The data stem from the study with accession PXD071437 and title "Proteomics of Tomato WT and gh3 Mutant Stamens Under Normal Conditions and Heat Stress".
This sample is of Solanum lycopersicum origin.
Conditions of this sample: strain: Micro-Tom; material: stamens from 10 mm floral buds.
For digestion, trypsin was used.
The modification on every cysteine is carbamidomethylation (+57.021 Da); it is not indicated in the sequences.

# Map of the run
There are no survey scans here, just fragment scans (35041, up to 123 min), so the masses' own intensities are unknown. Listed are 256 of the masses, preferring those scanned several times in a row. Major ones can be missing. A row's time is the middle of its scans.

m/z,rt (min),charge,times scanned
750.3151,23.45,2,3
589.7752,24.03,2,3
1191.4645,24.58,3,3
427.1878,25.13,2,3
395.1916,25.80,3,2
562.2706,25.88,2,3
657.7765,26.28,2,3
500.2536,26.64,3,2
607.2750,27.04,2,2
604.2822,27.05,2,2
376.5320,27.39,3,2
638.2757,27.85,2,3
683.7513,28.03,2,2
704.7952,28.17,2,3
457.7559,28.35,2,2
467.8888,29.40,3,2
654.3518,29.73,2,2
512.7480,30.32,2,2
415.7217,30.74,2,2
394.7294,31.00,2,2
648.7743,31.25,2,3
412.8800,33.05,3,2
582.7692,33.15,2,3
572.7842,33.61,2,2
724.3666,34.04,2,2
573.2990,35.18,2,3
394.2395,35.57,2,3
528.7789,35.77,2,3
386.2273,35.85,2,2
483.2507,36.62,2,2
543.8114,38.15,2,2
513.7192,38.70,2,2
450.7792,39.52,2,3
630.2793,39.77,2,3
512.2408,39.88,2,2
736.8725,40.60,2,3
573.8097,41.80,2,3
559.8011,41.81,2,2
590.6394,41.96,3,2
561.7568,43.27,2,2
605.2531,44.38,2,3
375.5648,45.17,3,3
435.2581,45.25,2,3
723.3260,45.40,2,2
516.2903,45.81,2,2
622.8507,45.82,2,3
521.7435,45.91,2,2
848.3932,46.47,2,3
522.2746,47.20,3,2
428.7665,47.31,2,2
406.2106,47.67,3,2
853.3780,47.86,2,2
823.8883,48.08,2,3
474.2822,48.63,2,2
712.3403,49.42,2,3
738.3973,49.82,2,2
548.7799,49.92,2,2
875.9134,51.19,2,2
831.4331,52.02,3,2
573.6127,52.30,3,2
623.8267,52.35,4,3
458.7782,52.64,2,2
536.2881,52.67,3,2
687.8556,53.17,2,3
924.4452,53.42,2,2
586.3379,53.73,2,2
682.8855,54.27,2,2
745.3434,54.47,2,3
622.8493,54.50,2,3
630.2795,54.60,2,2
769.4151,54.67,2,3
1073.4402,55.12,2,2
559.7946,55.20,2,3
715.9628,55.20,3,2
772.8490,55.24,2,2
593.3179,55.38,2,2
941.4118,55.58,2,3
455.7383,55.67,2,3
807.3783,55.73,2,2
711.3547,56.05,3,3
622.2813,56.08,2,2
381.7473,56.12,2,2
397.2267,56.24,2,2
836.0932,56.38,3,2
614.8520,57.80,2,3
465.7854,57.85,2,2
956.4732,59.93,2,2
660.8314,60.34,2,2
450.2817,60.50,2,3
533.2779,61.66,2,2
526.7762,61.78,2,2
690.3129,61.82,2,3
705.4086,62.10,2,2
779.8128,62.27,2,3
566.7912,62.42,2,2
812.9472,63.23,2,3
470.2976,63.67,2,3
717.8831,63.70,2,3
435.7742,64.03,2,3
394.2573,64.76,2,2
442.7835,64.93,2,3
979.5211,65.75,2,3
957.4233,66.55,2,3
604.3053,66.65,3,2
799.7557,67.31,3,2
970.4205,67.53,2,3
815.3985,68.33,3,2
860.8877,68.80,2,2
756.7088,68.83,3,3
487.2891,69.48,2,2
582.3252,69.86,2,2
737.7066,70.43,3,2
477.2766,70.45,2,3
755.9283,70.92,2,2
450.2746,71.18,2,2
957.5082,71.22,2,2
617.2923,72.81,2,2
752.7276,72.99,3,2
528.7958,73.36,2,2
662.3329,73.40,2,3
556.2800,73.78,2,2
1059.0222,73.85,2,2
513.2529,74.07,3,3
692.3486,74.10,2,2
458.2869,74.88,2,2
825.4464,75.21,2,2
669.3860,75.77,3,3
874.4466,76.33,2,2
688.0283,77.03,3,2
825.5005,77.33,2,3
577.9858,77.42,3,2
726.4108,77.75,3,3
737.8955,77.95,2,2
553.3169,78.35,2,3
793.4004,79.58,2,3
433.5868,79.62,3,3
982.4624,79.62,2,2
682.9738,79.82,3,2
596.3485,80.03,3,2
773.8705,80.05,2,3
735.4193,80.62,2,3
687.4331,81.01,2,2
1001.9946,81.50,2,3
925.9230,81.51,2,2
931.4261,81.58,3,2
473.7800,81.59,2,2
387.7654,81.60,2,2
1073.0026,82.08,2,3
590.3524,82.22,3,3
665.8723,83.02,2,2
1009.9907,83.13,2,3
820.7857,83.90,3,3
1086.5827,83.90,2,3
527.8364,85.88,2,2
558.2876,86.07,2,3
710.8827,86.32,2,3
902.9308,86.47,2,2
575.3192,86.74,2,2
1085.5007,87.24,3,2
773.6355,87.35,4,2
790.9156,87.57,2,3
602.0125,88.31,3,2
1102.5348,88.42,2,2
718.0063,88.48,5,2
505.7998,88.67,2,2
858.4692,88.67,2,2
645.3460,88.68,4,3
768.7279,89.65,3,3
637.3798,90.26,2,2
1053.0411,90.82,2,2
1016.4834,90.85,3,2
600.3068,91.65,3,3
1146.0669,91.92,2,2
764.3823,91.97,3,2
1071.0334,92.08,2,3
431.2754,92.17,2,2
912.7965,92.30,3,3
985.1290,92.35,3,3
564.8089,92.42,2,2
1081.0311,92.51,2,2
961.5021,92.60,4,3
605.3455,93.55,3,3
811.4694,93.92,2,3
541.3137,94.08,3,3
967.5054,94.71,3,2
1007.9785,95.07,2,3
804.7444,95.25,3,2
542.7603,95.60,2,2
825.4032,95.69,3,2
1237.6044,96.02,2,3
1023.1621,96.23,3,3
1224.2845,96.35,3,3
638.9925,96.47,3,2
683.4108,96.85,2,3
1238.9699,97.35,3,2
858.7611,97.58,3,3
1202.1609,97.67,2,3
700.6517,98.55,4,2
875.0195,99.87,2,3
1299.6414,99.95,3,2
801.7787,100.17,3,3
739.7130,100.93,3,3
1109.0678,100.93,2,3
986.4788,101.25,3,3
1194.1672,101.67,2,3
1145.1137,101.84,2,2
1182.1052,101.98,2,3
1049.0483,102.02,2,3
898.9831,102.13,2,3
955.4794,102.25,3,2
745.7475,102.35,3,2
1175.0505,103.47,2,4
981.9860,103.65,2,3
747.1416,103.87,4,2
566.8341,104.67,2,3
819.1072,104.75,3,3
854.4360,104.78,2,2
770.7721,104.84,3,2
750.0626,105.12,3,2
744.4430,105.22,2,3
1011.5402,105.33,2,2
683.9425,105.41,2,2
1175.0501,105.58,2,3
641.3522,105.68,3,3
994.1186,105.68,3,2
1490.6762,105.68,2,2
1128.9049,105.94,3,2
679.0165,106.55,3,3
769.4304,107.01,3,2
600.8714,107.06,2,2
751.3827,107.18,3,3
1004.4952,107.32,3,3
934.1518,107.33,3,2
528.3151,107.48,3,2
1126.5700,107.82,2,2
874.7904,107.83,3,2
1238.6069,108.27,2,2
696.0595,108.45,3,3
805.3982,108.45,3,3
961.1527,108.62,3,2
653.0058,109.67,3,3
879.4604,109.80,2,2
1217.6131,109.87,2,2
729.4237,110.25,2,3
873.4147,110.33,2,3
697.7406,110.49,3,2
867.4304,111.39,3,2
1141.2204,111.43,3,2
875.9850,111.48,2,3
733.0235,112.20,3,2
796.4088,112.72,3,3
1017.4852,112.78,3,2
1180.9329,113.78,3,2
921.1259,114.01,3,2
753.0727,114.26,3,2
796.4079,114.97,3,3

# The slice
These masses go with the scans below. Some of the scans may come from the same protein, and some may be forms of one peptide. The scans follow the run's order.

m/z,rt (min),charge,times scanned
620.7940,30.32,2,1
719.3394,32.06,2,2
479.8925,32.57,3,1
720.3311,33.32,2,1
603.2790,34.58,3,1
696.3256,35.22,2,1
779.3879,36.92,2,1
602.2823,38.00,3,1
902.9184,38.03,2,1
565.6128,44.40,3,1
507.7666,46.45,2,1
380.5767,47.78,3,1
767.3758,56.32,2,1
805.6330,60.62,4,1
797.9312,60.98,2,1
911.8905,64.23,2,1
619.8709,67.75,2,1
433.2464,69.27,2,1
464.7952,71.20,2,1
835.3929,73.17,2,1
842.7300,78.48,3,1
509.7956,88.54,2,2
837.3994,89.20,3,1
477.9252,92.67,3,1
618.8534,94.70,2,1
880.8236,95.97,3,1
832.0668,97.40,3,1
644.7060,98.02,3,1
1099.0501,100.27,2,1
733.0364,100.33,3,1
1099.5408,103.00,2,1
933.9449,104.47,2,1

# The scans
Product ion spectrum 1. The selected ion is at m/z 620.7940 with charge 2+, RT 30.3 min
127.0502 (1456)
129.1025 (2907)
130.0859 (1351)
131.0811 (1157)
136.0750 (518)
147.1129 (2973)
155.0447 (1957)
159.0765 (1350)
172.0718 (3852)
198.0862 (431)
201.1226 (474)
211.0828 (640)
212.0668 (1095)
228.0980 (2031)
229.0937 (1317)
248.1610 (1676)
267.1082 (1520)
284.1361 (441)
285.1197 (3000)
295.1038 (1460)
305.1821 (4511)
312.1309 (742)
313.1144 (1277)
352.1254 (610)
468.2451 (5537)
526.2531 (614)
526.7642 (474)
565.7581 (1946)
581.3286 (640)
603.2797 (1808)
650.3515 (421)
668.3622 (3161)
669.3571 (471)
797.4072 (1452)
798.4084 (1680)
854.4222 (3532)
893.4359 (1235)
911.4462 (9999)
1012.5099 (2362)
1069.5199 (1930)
Peaks accounted for: 147.1129 y1 +K | 248.1610 y2 +T | 305.1821 y3 +G | 468.2451 y4 +Y | 581.3286 y5 +I | 668.3622 y6 +S | 797.4072 y7 +E | 854.4222 y8 +G | 911.4462 y9 +G | 1069.5199 y11 +GT | 172.0718 b2 +GN | 229.0937 b3 +G | 129.1025 y1-H2O | 130.0859 y1-NH3 | 650.3515 y6-H2O | 893.4359 y9-H2O | 526.2531 y11-H2O^2 | 155.0447 b2-NH3 | 211.0828 b3-H2O | 212.0668 b3-NH3 | 312.1309 b4-H2O | 313.1144 b4-NH3 | 131.0811 GT-CO internal | 159.0765 GT internal | 201.1226 SI internal | 136.0750 immonium Y
Assignment: GNGTGGESIYGTK
Match confidence: 0.99
Protein: Peptidyl-prolyl cis-trans isomerase (LOC101251734, A0A3Q7IQ99)

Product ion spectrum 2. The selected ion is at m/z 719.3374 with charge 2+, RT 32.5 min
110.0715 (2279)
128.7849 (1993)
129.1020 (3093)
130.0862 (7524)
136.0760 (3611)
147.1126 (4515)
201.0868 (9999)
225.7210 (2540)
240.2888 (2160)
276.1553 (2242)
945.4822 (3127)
Peaks accounted for: 147.1126 y1 +K | 276.1553 y2 +E | 945.4822 y7 | 201.0868 b2 +AE | 129.1020 y1-H2O | 130.0862 y1-NH3 | 110.0715 immonium H | 136.0760 immonium Y
Assignment: AEEYHQQYLEK
Match confidence: 0.90
Protein: Peptide methionine sulfoxide reductase (E4, P54153)

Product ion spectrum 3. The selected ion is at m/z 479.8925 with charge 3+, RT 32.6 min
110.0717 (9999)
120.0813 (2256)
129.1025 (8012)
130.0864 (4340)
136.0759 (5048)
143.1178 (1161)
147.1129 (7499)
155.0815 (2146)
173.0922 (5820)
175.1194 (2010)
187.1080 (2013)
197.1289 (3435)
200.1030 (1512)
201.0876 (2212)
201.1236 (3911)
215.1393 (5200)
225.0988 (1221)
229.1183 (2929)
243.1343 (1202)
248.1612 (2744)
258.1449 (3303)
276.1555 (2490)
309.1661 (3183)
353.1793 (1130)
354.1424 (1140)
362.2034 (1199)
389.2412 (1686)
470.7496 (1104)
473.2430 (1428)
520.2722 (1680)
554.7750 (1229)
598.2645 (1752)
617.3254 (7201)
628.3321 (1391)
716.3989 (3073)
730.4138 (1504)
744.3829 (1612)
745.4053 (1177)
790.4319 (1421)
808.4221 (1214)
The same neutral mass as scan 2, in a different charge state and at about the same time. The peaks in common include scan 2's b2, y1 and y2.
Peaks accounted for: 147.1129 y1 +K | 276.1555 y2 +E | 389.2412 y3 +L | 808.4221 y6 +QQY | 473.2430 y7^2 +H | 554.7750 y8^2 +Y | 201.0876 b2 +AE | 129.1025 y1-H2O | 130.0864 y1-NH3 | 258.1449 y2-H2O | 173.0922 a2 | 215.1393 LE-CO internal | 243.1343 LE internal | 110.0717 immonium H | 136.0759 immonium Y
Assignment: AEEYHQQYLEK
Match confidence: 0.99
Protein: Peptide methionine sulfoxide reductase (E4, P54153)

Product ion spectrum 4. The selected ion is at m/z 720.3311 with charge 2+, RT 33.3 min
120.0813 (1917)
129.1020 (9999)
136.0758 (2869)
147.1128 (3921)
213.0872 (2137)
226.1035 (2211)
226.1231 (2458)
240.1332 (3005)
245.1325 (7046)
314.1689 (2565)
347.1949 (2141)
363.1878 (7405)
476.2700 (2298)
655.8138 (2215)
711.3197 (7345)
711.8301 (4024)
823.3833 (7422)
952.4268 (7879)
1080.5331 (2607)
Peaks accounted for: 147.1128 y1 +K | 347.1949 y3 +AE | 823.3833 y7 | 952.4268 y8 +E | 1080.5331 y9 +K | 655.8138 y11^2 +TE | 129.1020 y1-H2O | 213.0872 b2-H2O | 711.3197 p-H2O^2 | 711.8301 p-NH3^2 | 120.0813 immonium F
Assignment: ETEKEAFEEAEK
Match confidence: 0.99
Protein: Calreticulin (A0AA51NG35)

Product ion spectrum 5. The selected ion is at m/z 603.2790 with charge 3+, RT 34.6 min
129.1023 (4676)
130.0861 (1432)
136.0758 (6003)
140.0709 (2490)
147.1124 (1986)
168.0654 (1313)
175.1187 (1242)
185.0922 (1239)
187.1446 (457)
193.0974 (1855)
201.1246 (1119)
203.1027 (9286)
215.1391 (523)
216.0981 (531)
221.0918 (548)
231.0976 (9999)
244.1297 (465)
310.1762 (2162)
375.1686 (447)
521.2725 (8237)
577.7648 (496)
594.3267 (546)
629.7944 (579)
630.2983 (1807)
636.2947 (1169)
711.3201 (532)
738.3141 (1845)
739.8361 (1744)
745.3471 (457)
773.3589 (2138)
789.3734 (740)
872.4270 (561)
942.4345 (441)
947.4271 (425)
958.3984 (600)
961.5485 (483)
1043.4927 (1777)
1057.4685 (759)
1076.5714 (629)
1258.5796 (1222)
Peaks accounted for: 147.1124 y1 +K | 310.1762 y2 +Y | 521.2725 y4 +PN | 636.2947 y5 +D | 773.3589 y6 +H | 872.4270 y7 +V | 1043.4927 y9 +GN | 1258.5796 y11 +SQ | 629.7944 y11^2 | 711.3201 y12^2 +Y | 739.8361 y13^2 +G | 789.3734 y14^2 +V | 231.0976 b2 +TE | 129.1023 y1-H2O | 130.0861 y1-NH3 | 577.7648 b11-H2O^2 | 203.1027 a2 | 193.0974 GY-CO internal | 216.0981 SQ internal | 221.0918 GY internal | 375.1686 PNY internal | 136.0758 immonium Y
Assignment: TEVGYSQGNVHDPNYK
Match confidence: 0.99
Protein: Peptide methionine sulfoxide reductase (E4, P54153)

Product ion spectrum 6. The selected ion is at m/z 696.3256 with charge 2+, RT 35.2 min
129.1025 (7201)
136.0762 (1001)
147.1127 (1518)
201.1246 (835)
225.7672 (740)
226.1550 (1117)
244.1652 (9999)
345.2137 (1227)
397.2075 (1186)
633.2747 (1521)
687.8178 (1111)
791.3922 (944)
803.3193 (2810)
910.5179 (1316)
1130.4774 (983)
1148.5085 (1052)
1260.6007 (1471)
Peaks accounted for: 147.1127 y1 +K | 244.1652 y2 +P | 345.2137 y3 +T | 803.3193 b8 | 129.1025 y1-H2O | 226.1550 y2-H2O | 1130.4774 b11-H2O | 687.8178 p-NH3^2
Assignment: ENSGDSVNPFTPK
Match confidence: 0.90
Protein: BURP domain-containing protein (A0A3Q7G979)

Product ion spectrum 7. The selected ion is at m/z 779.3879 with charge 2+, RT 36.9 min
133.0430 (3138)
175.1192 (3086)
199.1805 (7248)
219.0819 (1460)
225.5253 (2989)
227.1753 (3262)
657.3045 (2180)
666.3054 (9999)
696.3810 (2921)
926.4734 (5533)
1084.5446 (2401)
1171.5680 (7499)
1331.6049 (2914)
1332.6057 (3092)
Peaks accounted for: 175.1192 y1 +R | 696.3810 y6 | 926.4734 y8 +TE | 1084.5446 y10 +GT | 1171.5680 y11 +S | 1331.6049 y12 +C | 666.3054 y12^2 | 227.1753 b2 +LI | 657.3045 y12-H2O^2 | 199.1805 a2 | 133.0430 immonium C(cam) | 1332.6057 y12 isotope
Assignment: LICSGTTEHAEAIR
Match confidence: 0.90
Protein: Peptide methionine sulfoxide reductase (E4, P54153)

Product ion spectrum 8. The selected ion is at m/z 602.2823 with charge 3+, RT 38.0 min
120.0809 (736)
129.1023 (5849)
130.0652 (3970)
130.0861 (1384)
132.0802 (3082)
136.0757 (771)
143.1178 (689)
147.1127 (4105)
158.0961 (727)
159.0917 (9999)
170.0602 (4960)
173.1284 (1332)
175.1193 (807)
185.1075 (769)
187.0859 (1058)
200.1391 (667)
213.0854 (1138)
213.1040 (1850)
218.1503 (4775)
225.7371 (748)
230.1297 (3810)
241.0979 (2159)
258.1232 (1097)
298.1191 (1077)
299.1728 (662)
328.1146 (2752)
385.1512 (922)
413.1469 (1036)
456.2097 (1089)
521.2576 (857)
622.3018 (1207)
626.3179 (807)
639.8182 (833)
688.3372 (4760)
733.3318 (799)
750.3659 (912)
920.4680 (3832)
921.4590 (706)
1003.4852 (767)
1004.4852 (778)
Peaks accounted for: 147.1127 y1 +K | 218.1503 y2 +A | 521.2576 y5 +STD | 622.3018 y6 +T | 750.3659 y7 +Q | 920.4680 y9 +GI | 639.8182 y12^2 +DDK | 688.3372 y13^2 +P | 258.1232 b2 +WA | 129.1023 y1-H2O | 130.0861 y1-NH3 | 200.1391 y2-H2O | 733.3318 y7-NH3 | 230.1297 a2 | 213.0854 DP internal | 299.1728 GIQ internal | 328.1146 DPD internal | 456.2097 PDDK internal | 626.3179 PDDKGI internal | 159.0917 immonium W
Assignment: WAGDPDDKGIQTSTDAK
Match confidence: 0.99
Protein: Calreticulin (A0AA51NG35)

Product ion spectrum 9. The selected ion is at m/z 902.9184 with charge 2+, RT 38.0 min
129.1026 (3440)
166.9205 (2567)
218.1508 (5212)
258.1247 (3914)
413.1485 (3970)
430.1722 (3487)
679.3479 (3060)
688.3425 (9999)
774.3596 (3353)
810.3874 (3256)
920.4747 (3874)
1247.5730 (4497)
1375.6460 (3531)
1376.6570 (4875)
The same neutral mass as scan 8, at another charge and at about the same time. Shared peaks include that scan's b2, y2, y9 and y13^2.
Peaks accounted for: 218.1508 y2 +AK | 920.4747 y9 | 688.3425 y13^2 | 774.3596 y15^2 +GD | 258.1247 b2 +WA | 430.1722 b4 +GD | 129.1026 y1-H2O
Assignment: WAGDPDDKGIQTSTDAK
Match confidence: 0.90
Protein: Calreticulin (A0AA51NG35)

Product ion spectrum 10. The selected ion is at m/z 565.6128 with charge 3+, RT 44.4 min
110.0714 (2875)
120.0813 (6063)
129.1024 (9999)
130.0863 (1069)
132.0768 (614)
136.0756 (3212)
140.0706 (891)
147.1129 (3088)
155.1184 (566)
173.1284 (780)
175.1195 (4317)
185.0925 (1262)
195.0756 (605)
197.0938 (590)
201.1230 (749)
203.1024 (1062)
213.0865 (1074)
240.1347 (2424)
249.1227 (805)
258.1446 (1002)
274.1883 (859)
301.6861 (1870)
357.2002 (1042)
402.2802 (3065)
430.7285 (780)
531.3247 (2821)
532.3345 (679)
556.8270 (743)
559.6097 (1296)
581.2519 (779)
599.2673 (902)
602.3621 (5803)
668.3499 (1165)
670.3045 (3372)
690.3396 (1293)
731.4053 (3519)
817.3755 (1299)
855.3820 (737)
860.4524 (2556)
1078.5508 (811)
Compared with scan 4, the neutral mass is about 255.17 Da heavier. Shifted by that mass: that scan's y1 to 402.2802 (y3 here), y3 to 602.3621 (y5 here), y7 to 1078.5508 (y9 here).
Peaks accounted for: 175.1195 y1 +R | 274.1883 y2 +V | 402.2802 y3 +K | 531.3247 y4 +E | 602.3621 y5 +A | 301.6861 y5^2 | 731.4053 y6 +E | 860.4524 y7 +E | 430.7285 y7^2 | 1078.5508 y9 +AF | 668.3499 y11^2 +KE | 357.2002 y6-H2O^2 | 213.0865 b2-H2O | 599.2673 b5-H2O | 670.3045 b6-H2O | 817.3755 b7-H2O | 203.1024 a2 | 559.6097 p-H2O^3 | 240.1347 EK-H2O internal | 258.1446 EK internal | 120.0813 immonium F
Assignment: ETEKEAFEEAEKVR
Match confidence: 0.99
Protein: Calreticulin (A0AA51NG35)

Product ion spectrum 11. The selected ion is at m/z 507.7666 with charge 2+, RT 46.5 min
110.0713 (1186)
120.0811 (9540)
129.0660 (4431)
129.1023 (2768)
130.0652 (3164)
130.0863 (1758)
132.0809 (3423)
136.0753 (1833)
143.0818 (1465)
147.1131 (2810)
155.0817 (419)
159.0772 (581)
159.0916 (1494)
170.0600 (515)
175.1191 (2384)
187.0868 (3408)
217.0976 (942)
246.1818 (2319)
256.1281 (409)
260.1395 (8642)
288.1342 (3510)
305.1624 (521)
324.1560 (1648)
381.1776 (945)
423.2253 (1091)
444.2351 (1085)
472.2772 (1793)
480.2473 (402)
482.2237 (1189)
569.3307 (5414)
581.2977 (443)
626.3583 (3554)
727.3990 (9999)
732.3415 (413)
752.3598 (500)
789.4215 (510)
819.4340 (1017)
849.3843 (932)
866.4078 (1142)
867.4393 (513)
Peaks accounted for: 147.1131 y1 +K | 246.1818 y2 +V | 472.2772 y4 +PE | 569.3307 y5 +P | 626.3583 y6 +G | 727.3990 y7 +T | 288.1342 b2 +TW | 129.1023 y1-H2O | 130.0863 y1-NH3 | 305.1624 y6-NH3^2 | 260.1395 a2 | 155.0817 GP internal | 159.0772 TG internal | 256.1281 TGP internal | 324.1560 PPE internal | 381.1776 GPPE internal | 423.2253 PPEV internal | 159.0916 immonium W
Assignment: TWTGPPEVK
Match confidence: 0.99
Protein: Abhydrolase superfamily protein (Lehsr203, A0A3Q7F3E2)

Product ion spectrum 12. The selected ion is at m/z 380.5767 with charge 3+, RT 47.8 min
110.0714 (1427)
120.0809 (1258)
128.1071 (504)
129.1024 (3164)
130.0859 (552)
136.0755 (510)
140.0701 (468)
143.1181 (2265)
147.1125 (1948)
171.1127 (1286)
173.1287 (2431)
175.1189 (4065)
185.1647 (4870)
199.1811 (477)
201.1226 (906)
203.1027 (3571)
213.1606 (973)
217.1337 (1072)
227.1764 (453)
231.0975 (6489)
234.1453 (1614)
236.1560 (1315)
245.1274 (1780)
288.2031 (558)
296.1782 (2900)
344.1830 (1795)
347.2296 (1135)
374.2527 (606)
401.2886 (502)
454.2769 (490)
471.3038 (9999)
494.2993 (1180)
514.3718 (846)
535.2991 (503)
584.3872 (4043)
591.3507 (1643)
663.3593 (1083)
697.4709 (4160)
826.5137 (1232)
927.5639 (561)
Peaks accounted for: 175.1189 y1 +R | 374.2527 y3 +AK | 471.3038 y4 +P | 236.1560 y4^2 | 584.3872 y5 +L | 697.4709 y6 +I | 826.5137 y7 +E | 927.5639 y8 +T | 213.1606 b2 +IV | 454.2769 y4-NH3 | 185.1647 a2 | 173.1287 VT-CO internal | 199.1811 IL-CO internal | 201.1226 VT internal | 203.1027 TE-CO internal | 227.1764 IL internal | 231.0975 TE internal | 344.1830 TEI internal
Assignment: IVTEILPAKR
Match confidence: 0.99
Protein: Peptide methionine sulfoxide reductase (E4, P54153)

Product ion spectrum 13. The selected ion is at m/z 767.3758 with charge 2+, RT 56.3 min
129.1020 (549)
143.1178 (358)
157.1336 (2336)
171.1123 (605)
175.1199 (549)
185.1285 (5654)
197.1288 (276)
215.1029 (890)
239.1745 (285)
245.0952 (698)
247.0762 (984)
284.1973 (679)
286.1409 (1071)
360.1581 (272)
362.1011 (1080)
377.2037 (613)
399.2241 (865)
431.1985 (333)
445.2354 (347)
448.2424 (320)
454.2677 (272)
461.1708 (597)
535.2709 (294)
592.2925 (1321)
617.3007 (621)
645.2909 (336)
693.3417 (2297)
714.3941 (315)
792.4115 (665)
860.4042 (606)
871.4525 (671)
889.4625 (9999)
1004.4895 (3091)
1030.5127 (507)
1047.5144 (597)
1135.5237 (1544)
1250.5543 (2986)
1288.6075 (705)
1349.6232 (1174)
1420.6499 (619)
Peaks accounted for: 377.2037 y3 +TEK | 448.2424 y4 +A | 535.2709 y5 +S | 592.2925 y6 +G | 693.3417 y7 +T | 792.4115 y8 +V | 889.4625 y9 +P | 445.2354 y9^2 | 1004.4895 y10 +D | 1135.5237 y11 +M | 1250.5543 y12 +D | 1349.6232 y13 +V | 1420.6499 y14 +A | 185.1285 b2 +IA | 284.1973 b3 +V | 399.2241 b4 +D | 645.2909 b6 +MD | 129.1020 y1-H2O | 871.4525 y9-H2O | 157.1336 a2 | 617.3007 a6 | 143.1178 AV-CO internal | 171.1123 AV internal | 197.1288 PV internal | 215.1029 VD internal | 247.0762 DM internal | 286.1409 AVD internal | 362.1011 DMD internal | 461.1708 VDMD internal
Assignment: IAVDMDPVTGSATEK
Match confidence: 0.99
Protein: Abhydrolase superfamily protein (Lehsr203, A0A3Q7F3E2)

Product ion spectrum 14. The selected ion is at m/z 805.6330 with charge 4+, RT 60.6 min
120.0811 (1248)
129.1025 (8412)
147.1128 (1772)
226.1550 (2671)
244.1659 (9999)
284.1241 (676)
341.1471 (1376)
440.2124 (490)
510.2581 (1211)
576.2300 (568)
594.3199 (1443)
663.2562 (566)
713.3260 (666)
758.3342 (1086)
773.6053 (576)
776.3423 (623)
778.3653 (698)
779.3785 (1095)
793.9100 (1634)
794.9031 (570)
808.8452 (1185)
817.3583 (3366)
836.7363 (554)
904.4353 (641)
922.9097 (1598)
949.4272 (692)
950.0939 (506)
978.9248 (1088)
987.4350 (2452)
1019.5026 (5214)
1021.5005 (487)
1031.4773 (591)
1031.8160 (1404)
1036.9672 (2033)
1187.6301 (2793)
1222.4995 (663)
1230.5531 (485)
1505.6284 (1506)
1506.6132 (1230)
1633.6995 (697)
Peaks accounted for: 147.1128 y1 +K | 244.1659 y2 +P | 1019.5026 y9 | 510.2581 y9^2 | 793.9100 y14^2 | 773.6053 y26^4 | 226.1550 b2 +KP | 713.3260 b6 | 1633.6995 b13 | 817.3583 b13^2 | 922.9097 b15^2 +PN | 987.4350 b16^2 +E | 1036.9672 b17^2 +V | 129.1025 y1-H2O | 904.4353 y8-H2O | 808.8452 b13-NH3^2 | 978.9248 b16-NH3^2 | 284.1241 PAD internal | 341.1471 PNE internal | 440.2124 PNEV internal | 576.2300 PEGYE internal
Assignment: KPADWDDREYIEDPNEVKPEGYESIPK
Match confidence: 0.90
Protein: Calreticulin (A0AA51NG35)

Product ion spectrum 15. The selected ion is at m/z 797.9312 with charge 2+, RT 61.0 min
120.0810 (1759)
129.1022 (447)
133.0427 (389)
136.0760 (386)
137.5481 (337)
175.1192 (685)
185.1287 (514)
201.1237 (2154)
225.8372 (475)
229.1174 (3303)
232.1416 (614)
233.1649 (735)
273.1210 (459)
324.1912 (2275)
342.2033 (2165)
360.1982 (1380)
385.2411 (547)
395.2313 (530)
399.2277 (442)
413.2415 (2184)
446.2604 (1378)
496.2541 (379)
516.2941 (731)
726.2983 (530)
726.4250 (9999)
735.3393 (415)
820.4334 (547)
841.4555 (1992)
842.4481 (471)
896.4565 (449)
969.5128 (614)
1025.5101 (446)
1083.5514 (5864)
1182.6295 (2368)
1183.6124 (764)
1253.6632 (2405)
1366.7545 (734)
Peaks accounted for: 175.1192 y1 +R | 232.1416 y2 +G | 360.1982 y3 +Q | 516.2941 y5 +GV | 726.4250 y7 +PL | 841.4555 y8 +D | 969.5128 y9 +Q | 1083.5514 y10 +N | 1182.6295 y11 +V | 1253.6632 y12 +A | 1366.7545 y13 +I | 229.1174 b2 +EV | 342.2033 b3 +I | 413.2415 b4 +A | 324.1912 b3-H2O | 395.2313 b4-H2O | 201.1237 a2 | 185.1287 IA internal
Assignment: EVIAVNQDPLGVQGR
Match confidence: 0.99
Protein: Alpha-galactosidase (LOC101257269, A0A3Q7GSM2)

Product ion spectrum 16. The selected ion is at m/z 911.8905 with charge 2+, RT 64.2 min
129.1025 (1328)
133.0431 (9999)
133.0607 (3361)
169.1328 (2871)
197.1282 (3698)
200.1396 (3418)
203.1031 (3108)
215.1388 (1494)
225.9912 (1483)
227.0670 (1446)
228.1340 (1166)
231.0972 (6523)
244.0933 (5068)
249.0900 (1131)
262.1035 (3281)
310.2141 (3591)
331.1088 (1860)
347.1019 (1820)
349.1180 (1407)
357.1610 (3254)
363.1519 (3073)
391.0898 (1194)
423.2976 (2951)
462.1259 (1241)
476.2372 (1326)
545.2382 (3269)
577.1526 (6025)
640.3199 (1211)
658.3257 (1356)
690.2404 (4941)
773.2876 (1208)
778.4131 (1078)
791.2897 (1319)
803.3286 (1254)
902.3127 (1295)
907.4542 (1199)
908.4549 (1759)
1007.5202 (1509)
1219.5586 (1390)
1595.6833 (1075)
Peaks accounted for: 133.0607 y1 +N | 262.1035 y2 +E | 363.1519 y3 +T | 476.2372 y4 +I | 349.1180 b3 +TSC | 545.2382 b5 +PV | 658.3257 b6 +L | 244.0933 y2-H2O | 331.1088 b3-H2O | 640.3199 b6-H2O | 310.2141 PVL internal | 347.1019 CGE internal | 357.1610 CPV internal | 391.0898 DDC internal | 423.2976 PVLI internal | 462.1259 DCGE internal | 133.0431 immonium C(cam)
Assignment: TSCPVLIDDCGEITEN
Match confidence: 0.90
Protein: Peptidyl-prolyl cis-trans isomerase (LOC101251734, A0A3Q7IQ99)

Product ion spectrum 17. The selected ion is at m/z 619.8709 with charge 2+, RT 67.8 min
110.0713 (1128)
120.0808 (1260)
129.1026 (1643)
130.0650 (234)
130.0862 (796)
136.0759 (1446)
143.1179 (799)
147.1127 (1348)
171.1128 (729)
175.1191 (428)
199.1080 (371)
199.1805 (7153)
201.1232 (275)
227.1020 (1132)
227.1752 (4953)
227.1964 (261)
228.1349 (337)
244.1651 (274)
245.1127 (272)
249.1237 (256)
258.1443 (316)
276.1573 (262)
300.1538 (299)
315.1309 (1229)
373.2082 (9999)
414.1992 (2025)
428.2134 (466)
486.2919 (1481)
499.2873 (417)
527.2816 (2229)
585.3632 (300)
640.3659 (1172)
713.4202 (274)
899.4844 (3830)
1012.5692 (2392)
Peaks accounted for: 147.1127 y1 +K | 276.1573 y2 +E | 373.2082 y3 +P | 486.2919 y4 +I | 585.3632 y5 +V | 713.4202 y6 +Q | 899.4844 y8 +GE | 1012.5692 y9 +I | 227.1752 b2 +LL | 129.1026 y1-H2O | 130.0862 y1-NH3 | 258.1443 y2-H2O | 199.1805 a2 | 143.1179 IG-CO internal | 171.1128 IG internal | 199.1080 PE-CO internal | 227.1020 PE internal | 228.1349 QV internal | 300.1538 IGE internal | 315.1309 GEQ internal | 414.1992 GEQV internal | 428.2134 IGEQ internal
Assignment: LLIGEQVIPEK
Match confidence: 0.99
Protein: Uncharacterized protein (A0A3Q7GFX8)

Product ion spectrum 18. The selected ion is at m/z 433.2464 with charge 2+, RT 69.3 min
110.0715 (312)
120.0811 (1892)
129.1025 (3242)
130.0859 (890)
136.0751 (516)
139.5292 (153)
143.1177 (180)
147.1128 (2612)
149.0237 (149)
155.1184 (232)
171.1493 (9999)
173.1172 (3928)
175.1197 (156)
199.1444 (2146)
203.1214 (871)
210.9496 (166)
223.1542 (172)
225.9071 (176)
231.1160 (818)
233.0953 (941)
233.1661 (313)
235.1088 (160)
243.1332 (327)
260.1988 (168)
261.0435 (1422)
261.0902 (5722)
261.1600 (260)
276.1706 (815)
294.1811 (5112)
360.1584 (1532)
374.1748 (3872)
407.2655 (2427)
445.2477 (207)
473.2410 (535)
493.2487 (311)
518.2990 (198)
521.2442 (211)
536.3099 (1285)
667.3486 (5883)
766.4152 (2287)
Peaks accounted for: 147.1128 y1 +K | 294.1811 y2 +F | 407.2655 y3 +L | 536.3099 y4 +E | 667.3486 y5 +M | 766.4152 y6 +V | 199.1444 b2 +VV | 129.1025 y1-H2O | 130.0859 y1-NH3 | 276.1706 y2-H2O | 518.2990 y4-H2O | 171.1493 a2 | 203.1214 VM-CO internal | 231.1160 VM internal | 233.0953 ME-CO internal | 233.1661 LF-CO internal | 243.1332 EL internal | 261.0902 ME internal | 261.1600 LF internal | 360.1584 VME internal | 374.1748 MEL internal | 473.2410 VMEL internal | 521.2442 MELF internal | 120.0811 immonium F
Assignment: VVMELFK
Match confidence: 0.99
Protein: Peptidyl-prolyl cis-trans isomerase (LOC101251734, A0A3Q7IQ99)

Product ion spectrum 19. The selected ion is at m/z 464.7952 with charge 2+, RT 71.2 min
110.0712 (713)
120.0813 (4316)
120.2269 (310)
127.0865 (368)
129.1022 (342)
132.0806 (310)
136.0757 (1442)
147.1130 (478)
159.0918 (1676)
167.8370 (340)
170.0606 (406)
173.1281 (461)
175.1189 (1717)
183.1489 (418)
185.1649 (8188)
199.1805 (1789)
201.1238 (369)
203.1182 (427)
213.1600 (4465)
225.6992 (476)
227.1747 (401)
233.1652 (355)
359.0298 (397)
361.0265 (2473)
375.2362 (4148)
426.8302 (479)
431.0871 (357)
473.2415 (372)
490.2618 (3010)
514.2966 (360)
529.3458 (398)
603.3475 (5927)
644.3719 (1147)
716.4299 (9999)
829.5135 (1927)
Peaks accounted for: 175.1189 y1 +R | 375.2362 y3 +SI | 490.2618 y4 +D | 603.3475 y5 +L | 716.4299 y6 +I | 829.5135 y7 +L | 213.1600 b2 +VL | 185.1649 a2 | 173.1281 SI-CO internal | 199.1805 LI-CO internal | 201.1238 SI internal | 227.1747 LI internal
Assignment: VLILDSIR
Match confidence: 0.99
Protein: Uncharacterized protein (A0A3Q7GFX8)

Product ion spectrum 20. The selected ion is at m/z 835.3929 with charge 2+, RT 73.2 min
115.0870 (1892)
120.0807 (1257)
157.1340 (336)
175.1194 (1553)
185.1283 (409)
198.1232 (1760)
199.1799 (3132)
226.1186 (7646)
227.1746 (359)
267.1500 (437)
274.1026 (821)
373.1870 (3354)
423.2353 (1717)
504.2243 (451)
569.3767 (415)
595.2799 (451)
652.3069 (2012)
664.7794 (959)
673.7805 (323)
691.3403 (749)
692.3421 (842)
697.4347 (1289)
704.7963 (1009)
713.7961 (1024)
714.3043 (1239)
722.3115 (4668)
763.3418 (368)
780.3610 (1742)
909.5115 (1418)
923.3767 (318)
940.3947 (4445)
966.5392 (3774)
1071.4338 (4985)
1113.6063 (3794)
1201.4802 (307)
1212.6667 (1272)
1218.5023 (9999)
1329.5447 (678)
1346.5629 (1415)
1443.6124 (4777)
Peaks accounted for: 175.1194 y1 +R | 423.2353 y3 +FT | 595.2799 y5 +GD | 652.3069 y6 +G | 780.3610 y7 +Q | 940.3947 y8 +C | 1071.4338 y9 +M | 1218.5023 y10 +F | 1346.5629 y11 +Q | 673.7805 y11^2 | 1443.6124 y12 +P | 722.3115 y12^2 | 227.1746 b2 +II | 763.3418 y7-NH3 | 923.3767 y8-NH3 | 1201.4802 y10-NH3 | 1329.5447 y11-NH3 | 664.7794 y11-H2O^2 | 713.7961 y12-NH3^2 | 199.1799 a2 | 198.1232 PQ-CO internal | 226.1186 PQ internal | 373.1870 PQF internal | 504.2243 PQFM internal | 120.0807 immonium F | 714.3043 y12-NH3^2 isotope
Assignment: IIPQFMCQGGDFTR
Match confidence: 0.99
Protein: Peptidyl-prolyl cis-trans isomerase (LOC101251734, A0A3Q7IQ99)
Likely also present: LASGEVFGPDQPIALR/2 at m/z 835.45, with 185.1283 b2 | 569.3767 y5 | 697.4347 y6 | 909.5115 y8 | 966.5392 y9 | 1113.6063 y10 | 1212.6667 y11

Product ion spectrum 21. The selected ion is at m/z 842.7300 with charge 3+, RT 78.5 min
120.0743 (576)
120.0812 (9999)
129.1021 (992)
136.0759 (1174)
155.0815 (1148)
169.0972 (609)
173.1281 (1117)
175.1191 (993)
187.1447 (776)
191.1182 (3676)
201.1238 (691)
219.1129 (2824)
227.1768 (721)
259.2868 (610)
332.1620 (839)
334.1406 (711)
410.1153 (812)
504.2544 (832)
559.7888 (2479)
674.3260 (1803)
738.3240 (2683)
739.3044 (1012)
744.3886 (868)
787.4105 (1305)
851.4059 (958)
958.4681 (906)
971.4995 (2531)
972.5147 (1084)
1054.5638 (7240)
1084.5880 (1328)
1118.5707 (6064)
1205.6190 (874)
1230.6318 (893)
Peaks accounted for: 175.1191 y1 +R | 504.2544 y5 | 738.3240 y7 +SM(+15.99) | 851.4059 y8 +L | 1118.5707 y11 +PGL | 559.7888 y11^2 | 219.1129 b2 +FA | 334.1406 b3 +D | 674.3260 y7-CH4SO | 787.4105 y8-CH4SO | 1054.5638 y11-CH4SO | 191.1182 a2 | 155.0815 PG internal | 173.1281 LS-CO internal | 201.1238 LS internal | 227.1768 LL internal | 120.0812 immonium F
Assignment: FADENFSVM(+15.99)HTIPGLLSM(+15.99)ANSGR
Match confidence: 0.90
Protein: Peptidyl-prolyl cis-trans isomerase (LOC101251734, A0A3Q7IQ99)

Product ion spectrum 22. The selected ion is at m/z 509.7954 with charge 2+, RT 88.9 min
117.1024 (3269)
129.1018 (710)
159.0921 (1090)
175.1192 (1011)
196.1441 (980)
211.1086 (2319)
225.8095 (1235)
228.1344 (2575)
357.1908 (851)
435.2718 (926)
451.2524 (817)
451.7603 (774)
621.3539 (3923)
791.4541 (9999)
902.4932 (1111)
Peaks accounted for: 175.1192 y1 +R | 435.2718 y3 +LF | 621.3539 y4 +W | 791.4541 y6 +GL | 228.1344 b2 +VQ | 902.4932 y7-NH3 | 211.1086 b2-NH3 | 357.1908 GLW internal | 159.0921 immonium W
Assignment: VQGLWLFR
Match confidence: 0.80
Protein: Uncharacterized protein (LOC101248107, A0A3Q7GQM4), if the peptide is right

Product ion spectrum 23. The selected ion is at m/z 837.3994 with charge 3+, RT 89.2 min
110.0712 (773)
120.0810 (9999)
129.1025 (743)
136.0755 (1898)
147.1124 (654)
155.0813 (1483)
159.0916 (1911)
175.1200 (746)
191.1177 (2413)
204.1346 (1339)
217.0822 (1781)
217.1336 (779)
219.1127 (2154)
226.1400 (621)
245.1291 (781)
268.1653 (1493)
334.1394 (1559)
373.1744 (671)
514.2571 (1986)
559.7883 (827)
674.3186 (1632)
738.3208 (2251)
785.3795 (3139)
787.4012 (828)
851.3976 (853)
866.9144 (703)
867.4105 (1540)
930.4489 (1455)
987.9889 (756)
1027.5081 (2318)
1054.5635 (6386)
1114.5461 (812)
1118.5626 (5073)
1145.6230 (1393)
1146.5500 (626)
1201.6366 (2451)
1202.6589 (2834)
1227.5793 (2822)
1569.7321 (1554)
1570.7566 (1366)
Relative to scan 21, this peptide measures about 15.99 Da lighter. Shared peaks include that scan's b2, b3, y1, y7, y8, y11 and y11^2.
Peaks accounted for: 175.1200 y1 +R | 738.3208 y7 | 851.3976 y8 +L | 1118.5626 y11 +PGL | 559.7883 y11^2 | 1146.5500 y21^2 | 219.1127 b2 +FA | 334.1394 b3 +D | 930.4489 b17^2 | 674.3186 y7-CH4SO | 787.4012 y8-CH4SO | 1054.5635 y11-CH4SO | 1114.5461 y21-CH4SO^2 | 191.1177 a2 | 268.1653 IPG internal | 110.0712 immonium H | 120.0810 immonium F
Assignment: FADENFSVMHTIPGLLSM(+15.99)ANSGR
Match confidence: 0.90
Protein: Peptidyl-prolyl cis-trans isomerase (LOC101251734, A0A3Q7IQ99)

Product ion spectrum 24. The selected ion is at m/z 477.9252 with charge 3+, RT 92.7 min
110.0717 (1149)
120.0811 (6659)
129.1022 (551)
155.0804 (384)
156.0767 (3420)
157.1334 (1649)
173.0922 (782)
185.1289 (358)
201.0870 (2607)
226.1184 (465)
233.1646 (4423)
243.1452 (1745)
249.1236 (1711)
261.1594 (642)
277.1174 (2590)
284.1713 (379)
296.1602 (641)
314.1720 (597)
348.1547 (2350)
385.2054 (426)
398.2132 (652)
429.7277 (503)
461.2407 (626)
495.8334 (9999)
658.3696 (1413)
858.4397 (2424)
Peaks accounted for: 156.0767 y1 +H | 284.1713 y2 +K | 398.2132 y3 +N | 658.3696 y5 +FI | 858.4397 y7 +AE | 429.7277 y7^2 | 261.1594 b2 +LF | 461.2407 b4 +EA | 385.2054 y6-H2O^2 | 243.1452 b2-H2O | 233.1646 a2 | 157.1334 AI-CO internal | 173.0922 EA-CO internal | 185.1289 AI internal | 201.0870 EA internal | 249.1236 FE-CO internal | 277.1174 FE internal | 296.1602 EAI-H2O internal | 314.1720 EAI internal | 348.1547 FEA internal | 110.0717 immonium H | 120.0811 immonium F
Assignment: LFEAIAEFINKH
Match confidence: 0.99
Protein: Abhydrolase superfamily protein (Lehsr203, A0A3Q7F3E2)

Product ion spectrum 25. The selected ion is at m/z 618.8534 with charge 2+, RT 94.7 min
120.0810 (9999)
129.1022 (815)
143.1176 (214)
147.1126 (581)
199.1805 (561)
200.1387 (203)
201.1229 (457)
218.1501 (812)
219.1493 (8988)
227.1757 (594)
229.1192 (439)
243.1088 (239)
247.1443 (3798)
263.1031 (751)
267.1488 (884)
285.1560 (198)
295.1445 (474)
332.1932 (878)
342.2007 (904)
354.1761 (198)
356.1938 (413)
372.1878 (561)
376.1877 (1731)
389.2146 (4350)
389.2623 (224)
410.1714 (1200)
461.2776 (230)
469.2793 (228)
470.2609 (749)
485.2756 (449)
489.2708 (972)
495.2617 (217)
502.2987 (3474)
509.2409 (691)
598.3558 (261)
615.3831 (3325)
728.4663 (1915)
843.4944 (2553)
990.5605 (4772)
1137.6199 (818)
Peaks accounted for: 147.1126 y1 +K | 218.1501 y2 +A | 332.1932 y3 +N | 389.2146 y4 +G | 502.2987 y5 +I | 615.3831 y6 +L | 728.4663 y7 +I | 843.4944 y8 +D | 990.5605 y9 +F | 247.1443 b2 +VF | 509.2409 b4 +FD | 129.1022 y1-H2O | 200.1387 y2-H2O | 201.1229 y2-NH3 | 372.1878 y4-NH3 | 485.2756 y5-NH3 | 598.3558 y6-NH3 | 219.1493 a2 | 199.1805 IL-CO internal | 227.1757 IL internal | 229.1192 DI internal | 243.1088 GNA internal | 263.1031 FD internal | 267.1488 FF-CO internal | 285.1560 IGN internal | 295.1445 FF internal | 342.2007 DIL internal | 356.1938 IGNA internal | 376.1877 FDI internal | 410.1714 FFD internal | 489.2708 FDIL internal | 120.0810 immonium F
Assignment: VFFDILIGNAK
Match confidence: 0.99
Protein: Peptidyl-prolyl cis-trans isomerase (LOC101251734, A0A3Q7IQ99)

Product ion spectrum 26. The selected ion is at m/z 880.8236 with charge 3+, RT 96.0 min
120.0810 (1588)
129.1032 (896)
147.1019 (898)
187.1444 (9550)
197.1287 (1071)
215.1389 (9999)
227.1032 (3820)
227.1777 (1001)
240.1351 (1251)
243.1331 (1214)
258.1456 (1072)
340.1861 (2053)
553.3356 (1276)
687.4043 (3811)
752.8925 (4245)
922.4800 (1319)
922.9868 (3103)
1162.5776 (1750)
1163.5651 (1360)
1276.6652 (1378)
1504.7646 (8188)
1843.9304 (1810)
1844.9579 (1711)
Peaks accounted for: 687.4043 y6 | 1504.7646 y14 | 752.8925 y14^2 | 1843.9304 y17 +PEI | 922.4800 y17^2 | 215.1389 b2 +TL | 129.1032 y1-H2O | 197.1287 b2-H2O | 553.3356 b6-H2O | 187.1444 a2 | 227.1032 PE internal | 227.1777 IL internal | 240.1351 VGT-H2O internal | 243.1331 EI internal | 258.1456 VGT internal | 340.1861 LPE internal | 120.0810 immonium F
Assignment: TLVGTVILPEIPFSGNSVEPSLKDK
Match confidence: 0.60
Protein: Uncharacterized protein (A0A3Q7GFX8), if the peptide is right

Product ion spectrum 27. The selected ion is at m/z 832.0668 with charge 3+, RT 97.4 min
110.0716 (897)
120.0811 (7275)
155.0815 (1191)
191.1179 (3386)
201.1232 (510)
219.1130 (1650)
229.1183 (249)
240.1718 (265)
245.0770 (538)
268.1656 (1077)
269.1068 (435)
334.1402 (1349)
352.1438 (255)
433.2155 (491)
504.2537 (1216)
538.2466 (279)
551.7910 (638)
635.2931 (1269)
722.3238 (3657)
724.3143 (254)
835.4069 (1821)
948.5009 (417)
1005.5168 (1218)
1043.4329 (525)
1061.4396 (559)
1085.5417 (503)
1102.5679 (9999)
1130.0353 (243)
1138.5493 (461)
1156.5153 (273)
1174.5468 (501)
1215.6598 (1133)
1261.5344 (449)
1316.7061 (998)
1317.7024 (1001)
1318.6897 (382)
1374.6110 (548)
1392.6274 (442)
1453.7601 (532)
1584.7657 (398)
Relative to scan 23, this peptide measures about 16.00 Da lighter. Shared peaks include scan 23's b2 and b3. Shifted by that mass, divided by the ion's charge: scan 23's y7 to 722.3238, y8 to 835.4069, y11 to 1102.5679, y11^2 to 551.7910, y21^2 to 1138.5493.
Peaks accounted for: 433.2155 y4 | 504.2537 y5 +A | 635.2931 y6 +M | 722.3238 y7 +S | 835.4069 y8 +L | 948.5009 y9 +L | 1005.5168 y10 +G | 1102.5679 y11 +P | 551.7910 y11^2 | 1215.6598 y12 +I | 1316.7061 y13 +T | 1453.7601 y14 +H | 1138.5493 y21^2 | 219.1130 b2 +FA | 334.1402 b3 +D | 1392.6274 b12 | 1085.5417 y11-NH3 | 1130.0353 y21-NH3^2 | 1261.5344 b11-H2O | 1374.6110 b12-H2O | 191.1179 a2 | 155.0815 PG internal | 201.1232 LS internal | 245.0770 DE internal | 268.1656 IPG internal | 269.1068 MH internal | 110.0716 immonium H | 120.0811 immonium F | 1317.7024 y13 isotope
Assignment: FADENFSVMHTIPGLLSMANSGR
Match confidence: 0.99
Protein: Peptidyl-prolyl cis-trans isomerase (LOC101251734, A0A3Q7IQ99)

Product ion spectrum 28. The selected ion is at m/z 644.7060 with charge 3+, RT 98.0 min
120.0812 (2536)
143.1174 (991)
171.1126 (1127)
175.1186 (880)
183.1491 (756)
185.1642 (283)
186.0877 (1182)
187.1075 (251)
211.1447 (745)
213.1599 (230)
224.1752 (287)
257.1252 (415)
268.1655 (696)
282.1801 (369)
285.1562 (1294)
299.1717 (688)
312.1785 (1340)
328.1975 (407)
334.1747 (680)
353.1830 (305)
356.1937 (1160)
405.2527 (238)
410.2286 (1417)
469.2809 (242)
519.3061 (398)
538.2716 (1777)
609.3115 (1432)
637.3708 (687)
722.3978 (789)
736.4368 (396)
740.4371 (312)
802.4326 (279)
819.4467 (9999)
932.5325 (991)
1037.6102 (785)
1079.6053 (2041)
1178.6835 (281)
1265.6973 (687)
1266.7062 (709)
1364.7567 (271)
Peaks accounted for: 175.1186 y1 +R | 312.1785 y2 +H | 538.2716 y4 +PE | 609.3115 y5 +A | 722.3978 y6 +L | 819.4467 y7 +P | 410.2286 y7^2 | 932.5325 y8 +L | 1079.6053 y9 +F | 1178.6835 y10 +V | 1265.6973 y11 +S | 1364.7567 y12 +V | 171.1126 b2 +VA | 285.1562 b3 +N | 356.1937 b4 +A | 469.2809 b5 +I | 353.1830 y6-NH3^2 | 802.4326 y7-NH3 | 736.4368 b8-H2O | 143.1174 a2 | 328.1975 a4 | 183.1491 LP-CO internal | 185.1642 IV-CO internal | 186.0877 AN internal | 187.1075 VS internal | 211.1447 LP internal | 213.1599 IV internal | 257.1252 ANA internal | 282.1801 PLA internal | 299.1717 NAI internal | 334.1747 SVF internal | 120.0812 immonium F | 1266.7062 y11 isotope
Assignment: VANAIVVSVFLPLAPEHR
Match confidence: 0.99
Protein: Abhydrolase superfamily protein (Lehsr203, A0A3Q7F3E2)

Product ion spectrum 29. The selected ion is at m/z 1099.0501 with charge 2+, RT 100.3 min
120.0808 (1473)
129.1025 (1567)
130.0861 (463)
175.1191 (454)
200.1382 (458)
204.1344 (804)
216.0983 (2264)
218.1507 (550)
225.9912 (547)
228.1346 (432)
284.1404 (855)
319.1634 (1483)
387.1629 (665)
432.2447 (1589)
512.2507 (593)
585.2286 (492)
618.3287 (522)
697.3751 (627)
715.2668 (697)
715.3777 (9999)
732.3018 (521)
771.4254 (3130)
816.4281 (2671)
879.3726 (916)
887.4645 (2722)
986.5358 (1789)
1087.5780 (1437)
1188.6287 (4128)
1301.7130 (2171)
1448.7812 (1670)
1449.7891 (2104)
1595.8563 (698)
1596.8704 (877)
Peaks accounted for: 204.1344 y2 +GK | 319.1634 y3 +D | 432.2447 y4 +L | 618.3287 y5 +W | 715.3777 y6 +P | 816.4281 y7 +T | 887.4645 y8 +A | 986.5358 y9 +V | 1087.5780 y10 +T | 1188.6287 y11 +T | 1301.7130 y12 +I | 1448.7812 y13 +F | 1595.8563 y14 +F | 216.0983 b2 +NT | 387.1629 b4 +NG | 129.1025 y1-H2O | 130.0861 y1-NH3 | 697.3751 y6-H2O | 585.2286 b6-NH3 | 732.3018 b7-NH3 | 879.3726 b8-NH3 | 284.1404 PW internal | 512.2507 PWLD internal | 120.0808 immonium F | 1449.7891 y13 isotope | 1596.8704 y14 isotope
Assignment: NTNGSQFFITTVATPWLDGK
Match confidence: 0.99
Protein: Peptidyl-prolyl cis-trans isomerase (LOC101251734, A0A3Q7IQ99)

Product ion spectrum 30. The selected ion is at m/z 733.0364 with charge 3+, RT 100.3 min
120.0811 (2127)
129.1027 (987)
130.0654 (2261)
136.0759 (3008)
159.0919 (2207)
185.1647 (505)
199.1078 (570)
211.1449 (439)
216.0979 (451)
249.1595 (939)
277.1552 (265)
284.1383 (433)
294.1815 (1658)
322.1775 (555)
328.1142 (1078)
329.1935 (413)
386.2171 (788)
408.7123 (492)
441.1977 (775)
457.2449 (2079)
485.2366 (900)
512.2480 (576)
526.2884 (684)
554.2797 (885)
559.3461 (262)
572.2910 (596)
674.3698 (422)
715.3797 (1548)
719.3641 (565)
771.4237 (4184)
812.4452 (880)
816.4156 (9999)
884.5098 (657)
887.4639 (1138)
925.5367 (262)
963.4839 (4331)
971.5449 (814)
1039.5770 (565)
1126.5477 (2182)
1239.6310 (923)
The same neutral mass as scan 29, in a different charge state and at about the same time. Shared peaks include scan 29's b2, y6, y7 and y8.
Peaks accounted for: 715.3797 y6 | 816.4156 y7 +T | 408.7123 y7^2 | 887.4639 y8 +A | 216.0979 b2 +NT | 129.1027 y1-H2O | 512.2480 PWLD internal | 120.0811 immonium F | 159.0919 immonium W
Assignment: NTNGSQFFITTVATPWLDGK
Match confidence: 0.60
Protein: Peptidyl-prolyl cis-trans isomerase (LOC101251734, A0A3Q7IQ99), if the peptide is right
Likely also present: IKENLDVLNWSIPDDLLAK/3 at m/z 732.74, with 559.3461 y5 | 674.3698 y6 | 771.4237 y7 | 884.5098 y8 | 925.5367 b8 | 971.5449 y9 | 1039.5770 b9

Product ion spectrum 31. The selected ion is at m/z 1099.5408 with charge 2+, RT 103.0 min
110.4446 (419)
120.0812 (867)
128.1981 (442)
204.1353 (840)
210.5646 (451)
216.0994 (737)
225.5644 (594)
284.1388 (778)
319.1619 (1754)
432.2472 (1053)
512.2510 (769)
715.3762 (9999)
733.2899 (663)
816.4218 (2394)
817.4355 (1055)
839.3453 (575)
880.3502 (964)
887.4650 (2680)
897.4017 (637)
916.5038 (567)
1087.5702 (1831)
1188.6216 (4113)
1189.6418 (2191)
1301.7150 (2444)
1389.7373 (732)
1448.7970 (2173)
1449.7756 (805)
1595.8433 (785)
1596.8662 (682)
Compared with scan 29, the neutral mass is about 0.98 Da heavier. Recurring here: that scan's y6, y7, y8, y10, y11, y12, y13 and y14.
Peaks accounted for: 204.1353 y2 +GK | 319.1619 y3 +D | 432.2472 y4 +L | 715.3762 y6 +PW | 816.4218 y7 +T | 887.4650 y8 +A | 1087.5702 y10 +TV | 1188.6216 y11 +T | 1301.7150 y12 +I | 1448.7970 y13 +F | 1595.8433 y14 +F | 216.0994 b2 +NT | 733.2899 b7-NH3 | 880.3502 b8-NH3 | 284.1388 PW internal | 512.2510 PWLD internal | 120.0812 immonium F
Assignment: NTN(+0.98)GSQFFITTVATPWLDGK
Match confidence: 0.85
Protein: Peptidyl-prolyl cis-trans isomerase (LOC101251734, A0A3Q7IQ99)

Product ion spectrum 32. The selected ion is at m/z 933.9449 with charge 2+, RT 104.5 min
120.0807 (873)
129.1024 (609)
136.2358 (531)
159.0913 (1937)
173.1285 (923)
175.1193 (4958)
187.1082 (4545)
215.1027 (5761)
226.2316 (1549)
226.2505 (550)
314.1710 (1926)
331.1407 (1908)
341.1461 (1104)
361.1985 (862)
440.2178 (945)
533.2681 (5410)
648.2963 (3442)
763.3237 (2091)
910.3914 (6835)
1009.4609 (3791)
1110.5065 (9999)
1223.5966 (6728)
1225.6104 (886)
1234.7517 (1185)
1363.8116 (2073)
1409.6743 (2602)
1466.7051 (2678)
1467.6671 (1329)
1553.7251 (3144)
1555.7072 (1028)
Peaks accounted for: 175.1193 y1 +R | 533.2681 y5 | 648.2963 y6 +D | 763.3237 y7 +D | 910.3914 y8 +F | 1009.4609 y9 +V | 1110.5065 y10 +T | 1223.5966 y11 +L | 1409.6743 y12 +W | 1466.7051 y13 +G | 1553.7251 y14 +S | 215.1027 b2 +DV | 314.1710 b3 +V | 440.2178 b5-H2O | 187.1082 a2 | 331.1407 SGW internal | 120.0807 immonium F | 159.0913 immonium W
Assignment: DVVSGWLTVFDDGSVDR
Match confidence: 0.99
Protein: Abhydrolase superfamily protein (Lehsr203, A0A3Q7F3E2)

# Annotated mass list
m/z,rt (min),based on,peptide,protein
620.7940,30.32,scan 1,GNGTGGESIYGTK,Peptidyl-prolyl cis-trans isomerase (A0A3Q7IQ99)
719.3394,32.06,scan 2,AEEYHQQYLEK,E4
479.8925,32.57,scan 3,AEEYHQQYLEK,E4
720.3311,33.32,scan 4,ETEKEAFEEAEK,Calreticulin (A0AA51NG35)
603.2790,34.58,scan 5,TEVGYSQGNVHDPNYK,E4
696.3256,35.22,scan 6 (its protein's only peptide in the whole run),ENSGDSVNPFTPK,BURP domain-containing protein (A0A3Q7G979) (rests on one peptide)
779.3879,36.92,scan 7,LICSGTTEHAEAIR,E4
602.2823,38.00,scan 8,WAGDPDDKGIQTSTDAK,Calreticulin (A0AA51NG35)
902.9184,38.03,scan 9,WAGDPDDKGIQTSTDAK,Calreticulin (A0AA51NG35)
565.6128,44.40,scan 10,ETEKEAFEEAEKVR,Calreticulin (A0AA51NG35)
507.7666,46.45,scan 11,TWTGPPEVK,Lehsr203
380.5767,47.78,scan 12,IVTEILPAKR,E4
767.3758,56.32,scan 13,IAVDMDPVTGSATEK,Lehsr203
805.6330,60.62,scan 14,KPADWDDREYIEDPNEVKPEGYESIPK,Calreticulin (A0AA51NG35)
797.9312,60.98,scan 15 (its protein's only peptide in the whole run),EVIAVNQDPLGVQGR,Alpha-galactosidase (A0A3Q7GSM2) (rests on one peptide)
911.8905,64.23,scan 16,TSCPVLIDDCGEITEN,Peptidyl-prolyl cis-trans isomerase (A0A3Q7IQ99)
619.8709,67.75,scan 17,LLIGEQVIPEK,Uncharacterized protein (A0A3Q7GFX8)
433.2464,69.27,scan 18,VVMELFK,Peptidyl-prolyl cis-trans isomerase (A0A3Q7IQ99)
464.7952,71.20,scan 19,VLILDSIR,Uncharacterized protein (A0A3Q7GFX8)
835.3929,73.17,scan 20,IIPQFMCQGGDFTR,Peptidyl-prolyl cis-trans isomerase (A0A3Q7IQ99)
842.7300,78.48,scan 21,FADENFSVM(+15.99)HTIPGLLSM(+15.99)ANSGR,Peptidyl-prolyl cis-trans isomerase (A0A3Q7IQ99)
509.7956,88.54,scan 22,VQGLWLFR (uncertain),"Uncharacterized protein (A0A3Q7GQM4), if the peptide is right"
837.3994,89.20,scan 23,FADENFSVMHTIPGLLSM(+15.99)ANSGR,Peptidyl-prolyl cis-trans isomerase (A0A3Q7IQ99)
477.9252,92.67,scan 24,LFEAIAEFINKH,Lehsr203
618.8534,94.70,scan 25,VFFDILIGNAK,Peptidyl-prolyl cis-trans isomerase (A0A3Q7IQ99)
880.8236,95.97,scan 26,TLVGTVILPEIPFSGNSVEPSLKDK (uncertain),"Uncharacterized protein (A0A3Q7GFX8), if the peptide is right"
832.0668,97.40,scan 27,FADENFSVMHTIPGLLSMANSGR,Peptidyl-prolyl cis-trans isomerase (A0A3Q7IQ99)
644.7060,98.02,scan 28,VANAIVVSVFLPLAPEHR,Lehsr203
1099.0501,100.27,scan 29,NTNGSQFFITTVATPWLDGK,Peptidyl-prolyl cis-trans isomerase (A0A3Q7IQ99)
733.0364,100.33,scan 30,NTNGSQFFITTVATPWLDGK (uncertain),"Peptidyl-prolyl cis-trans isomerase (A0A3Q7IQ99), if the peptide is right"
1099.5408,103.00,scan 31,NTN(+0.98)GSQFFITTVATPWLDGK,Peptidyl-prolyl cis-trans isomerase (A0A3Q7IQ99)
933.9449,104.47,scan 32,DVVSGWLTVFDDGSVDR,Lehsr203

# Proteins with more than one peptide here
- Scans 1, 16, 18, 20, 21, 23, 25, 27, 29 and 31: 7 peptides of Peptidyl-prolyl cis-trans isomerase (LOC101251734, A0A3Q7IQ99). These scans cover residues 7-17, 21-27, 64-133 and 160-175 of its 175 residues. Scan 30 may belong here too.
- Scans 2, 3, 5, 7 and 12: 4 peptides of Peptide methionine sulfoxide reductase (E4, P54153). These scans cover residues 54-83, 151-160 and 164-174 of its 196 residues.
- Scans 4, 8, 9, 10 and 14: 4 peptides of Calreticulin (A0AA51NG35). These scans cover residues 74-90, 232-258 and 369-382 of its 433 residues.
- Scans 11, 13, 24, 28 and 32: 5 peptides of Abhydrolase superfamily protein (Lehsr203, A0A3Q7F3E2). These scans cover residues 9-34, 111-128 and 309-335 of its 335 residues.
- Scans 17 and 19: 2 peptides of Uncharacterized protein (A0A3Q7GFX8). These scans cover residues 127-145 of its 244 residues. Scan 26 may belong here too.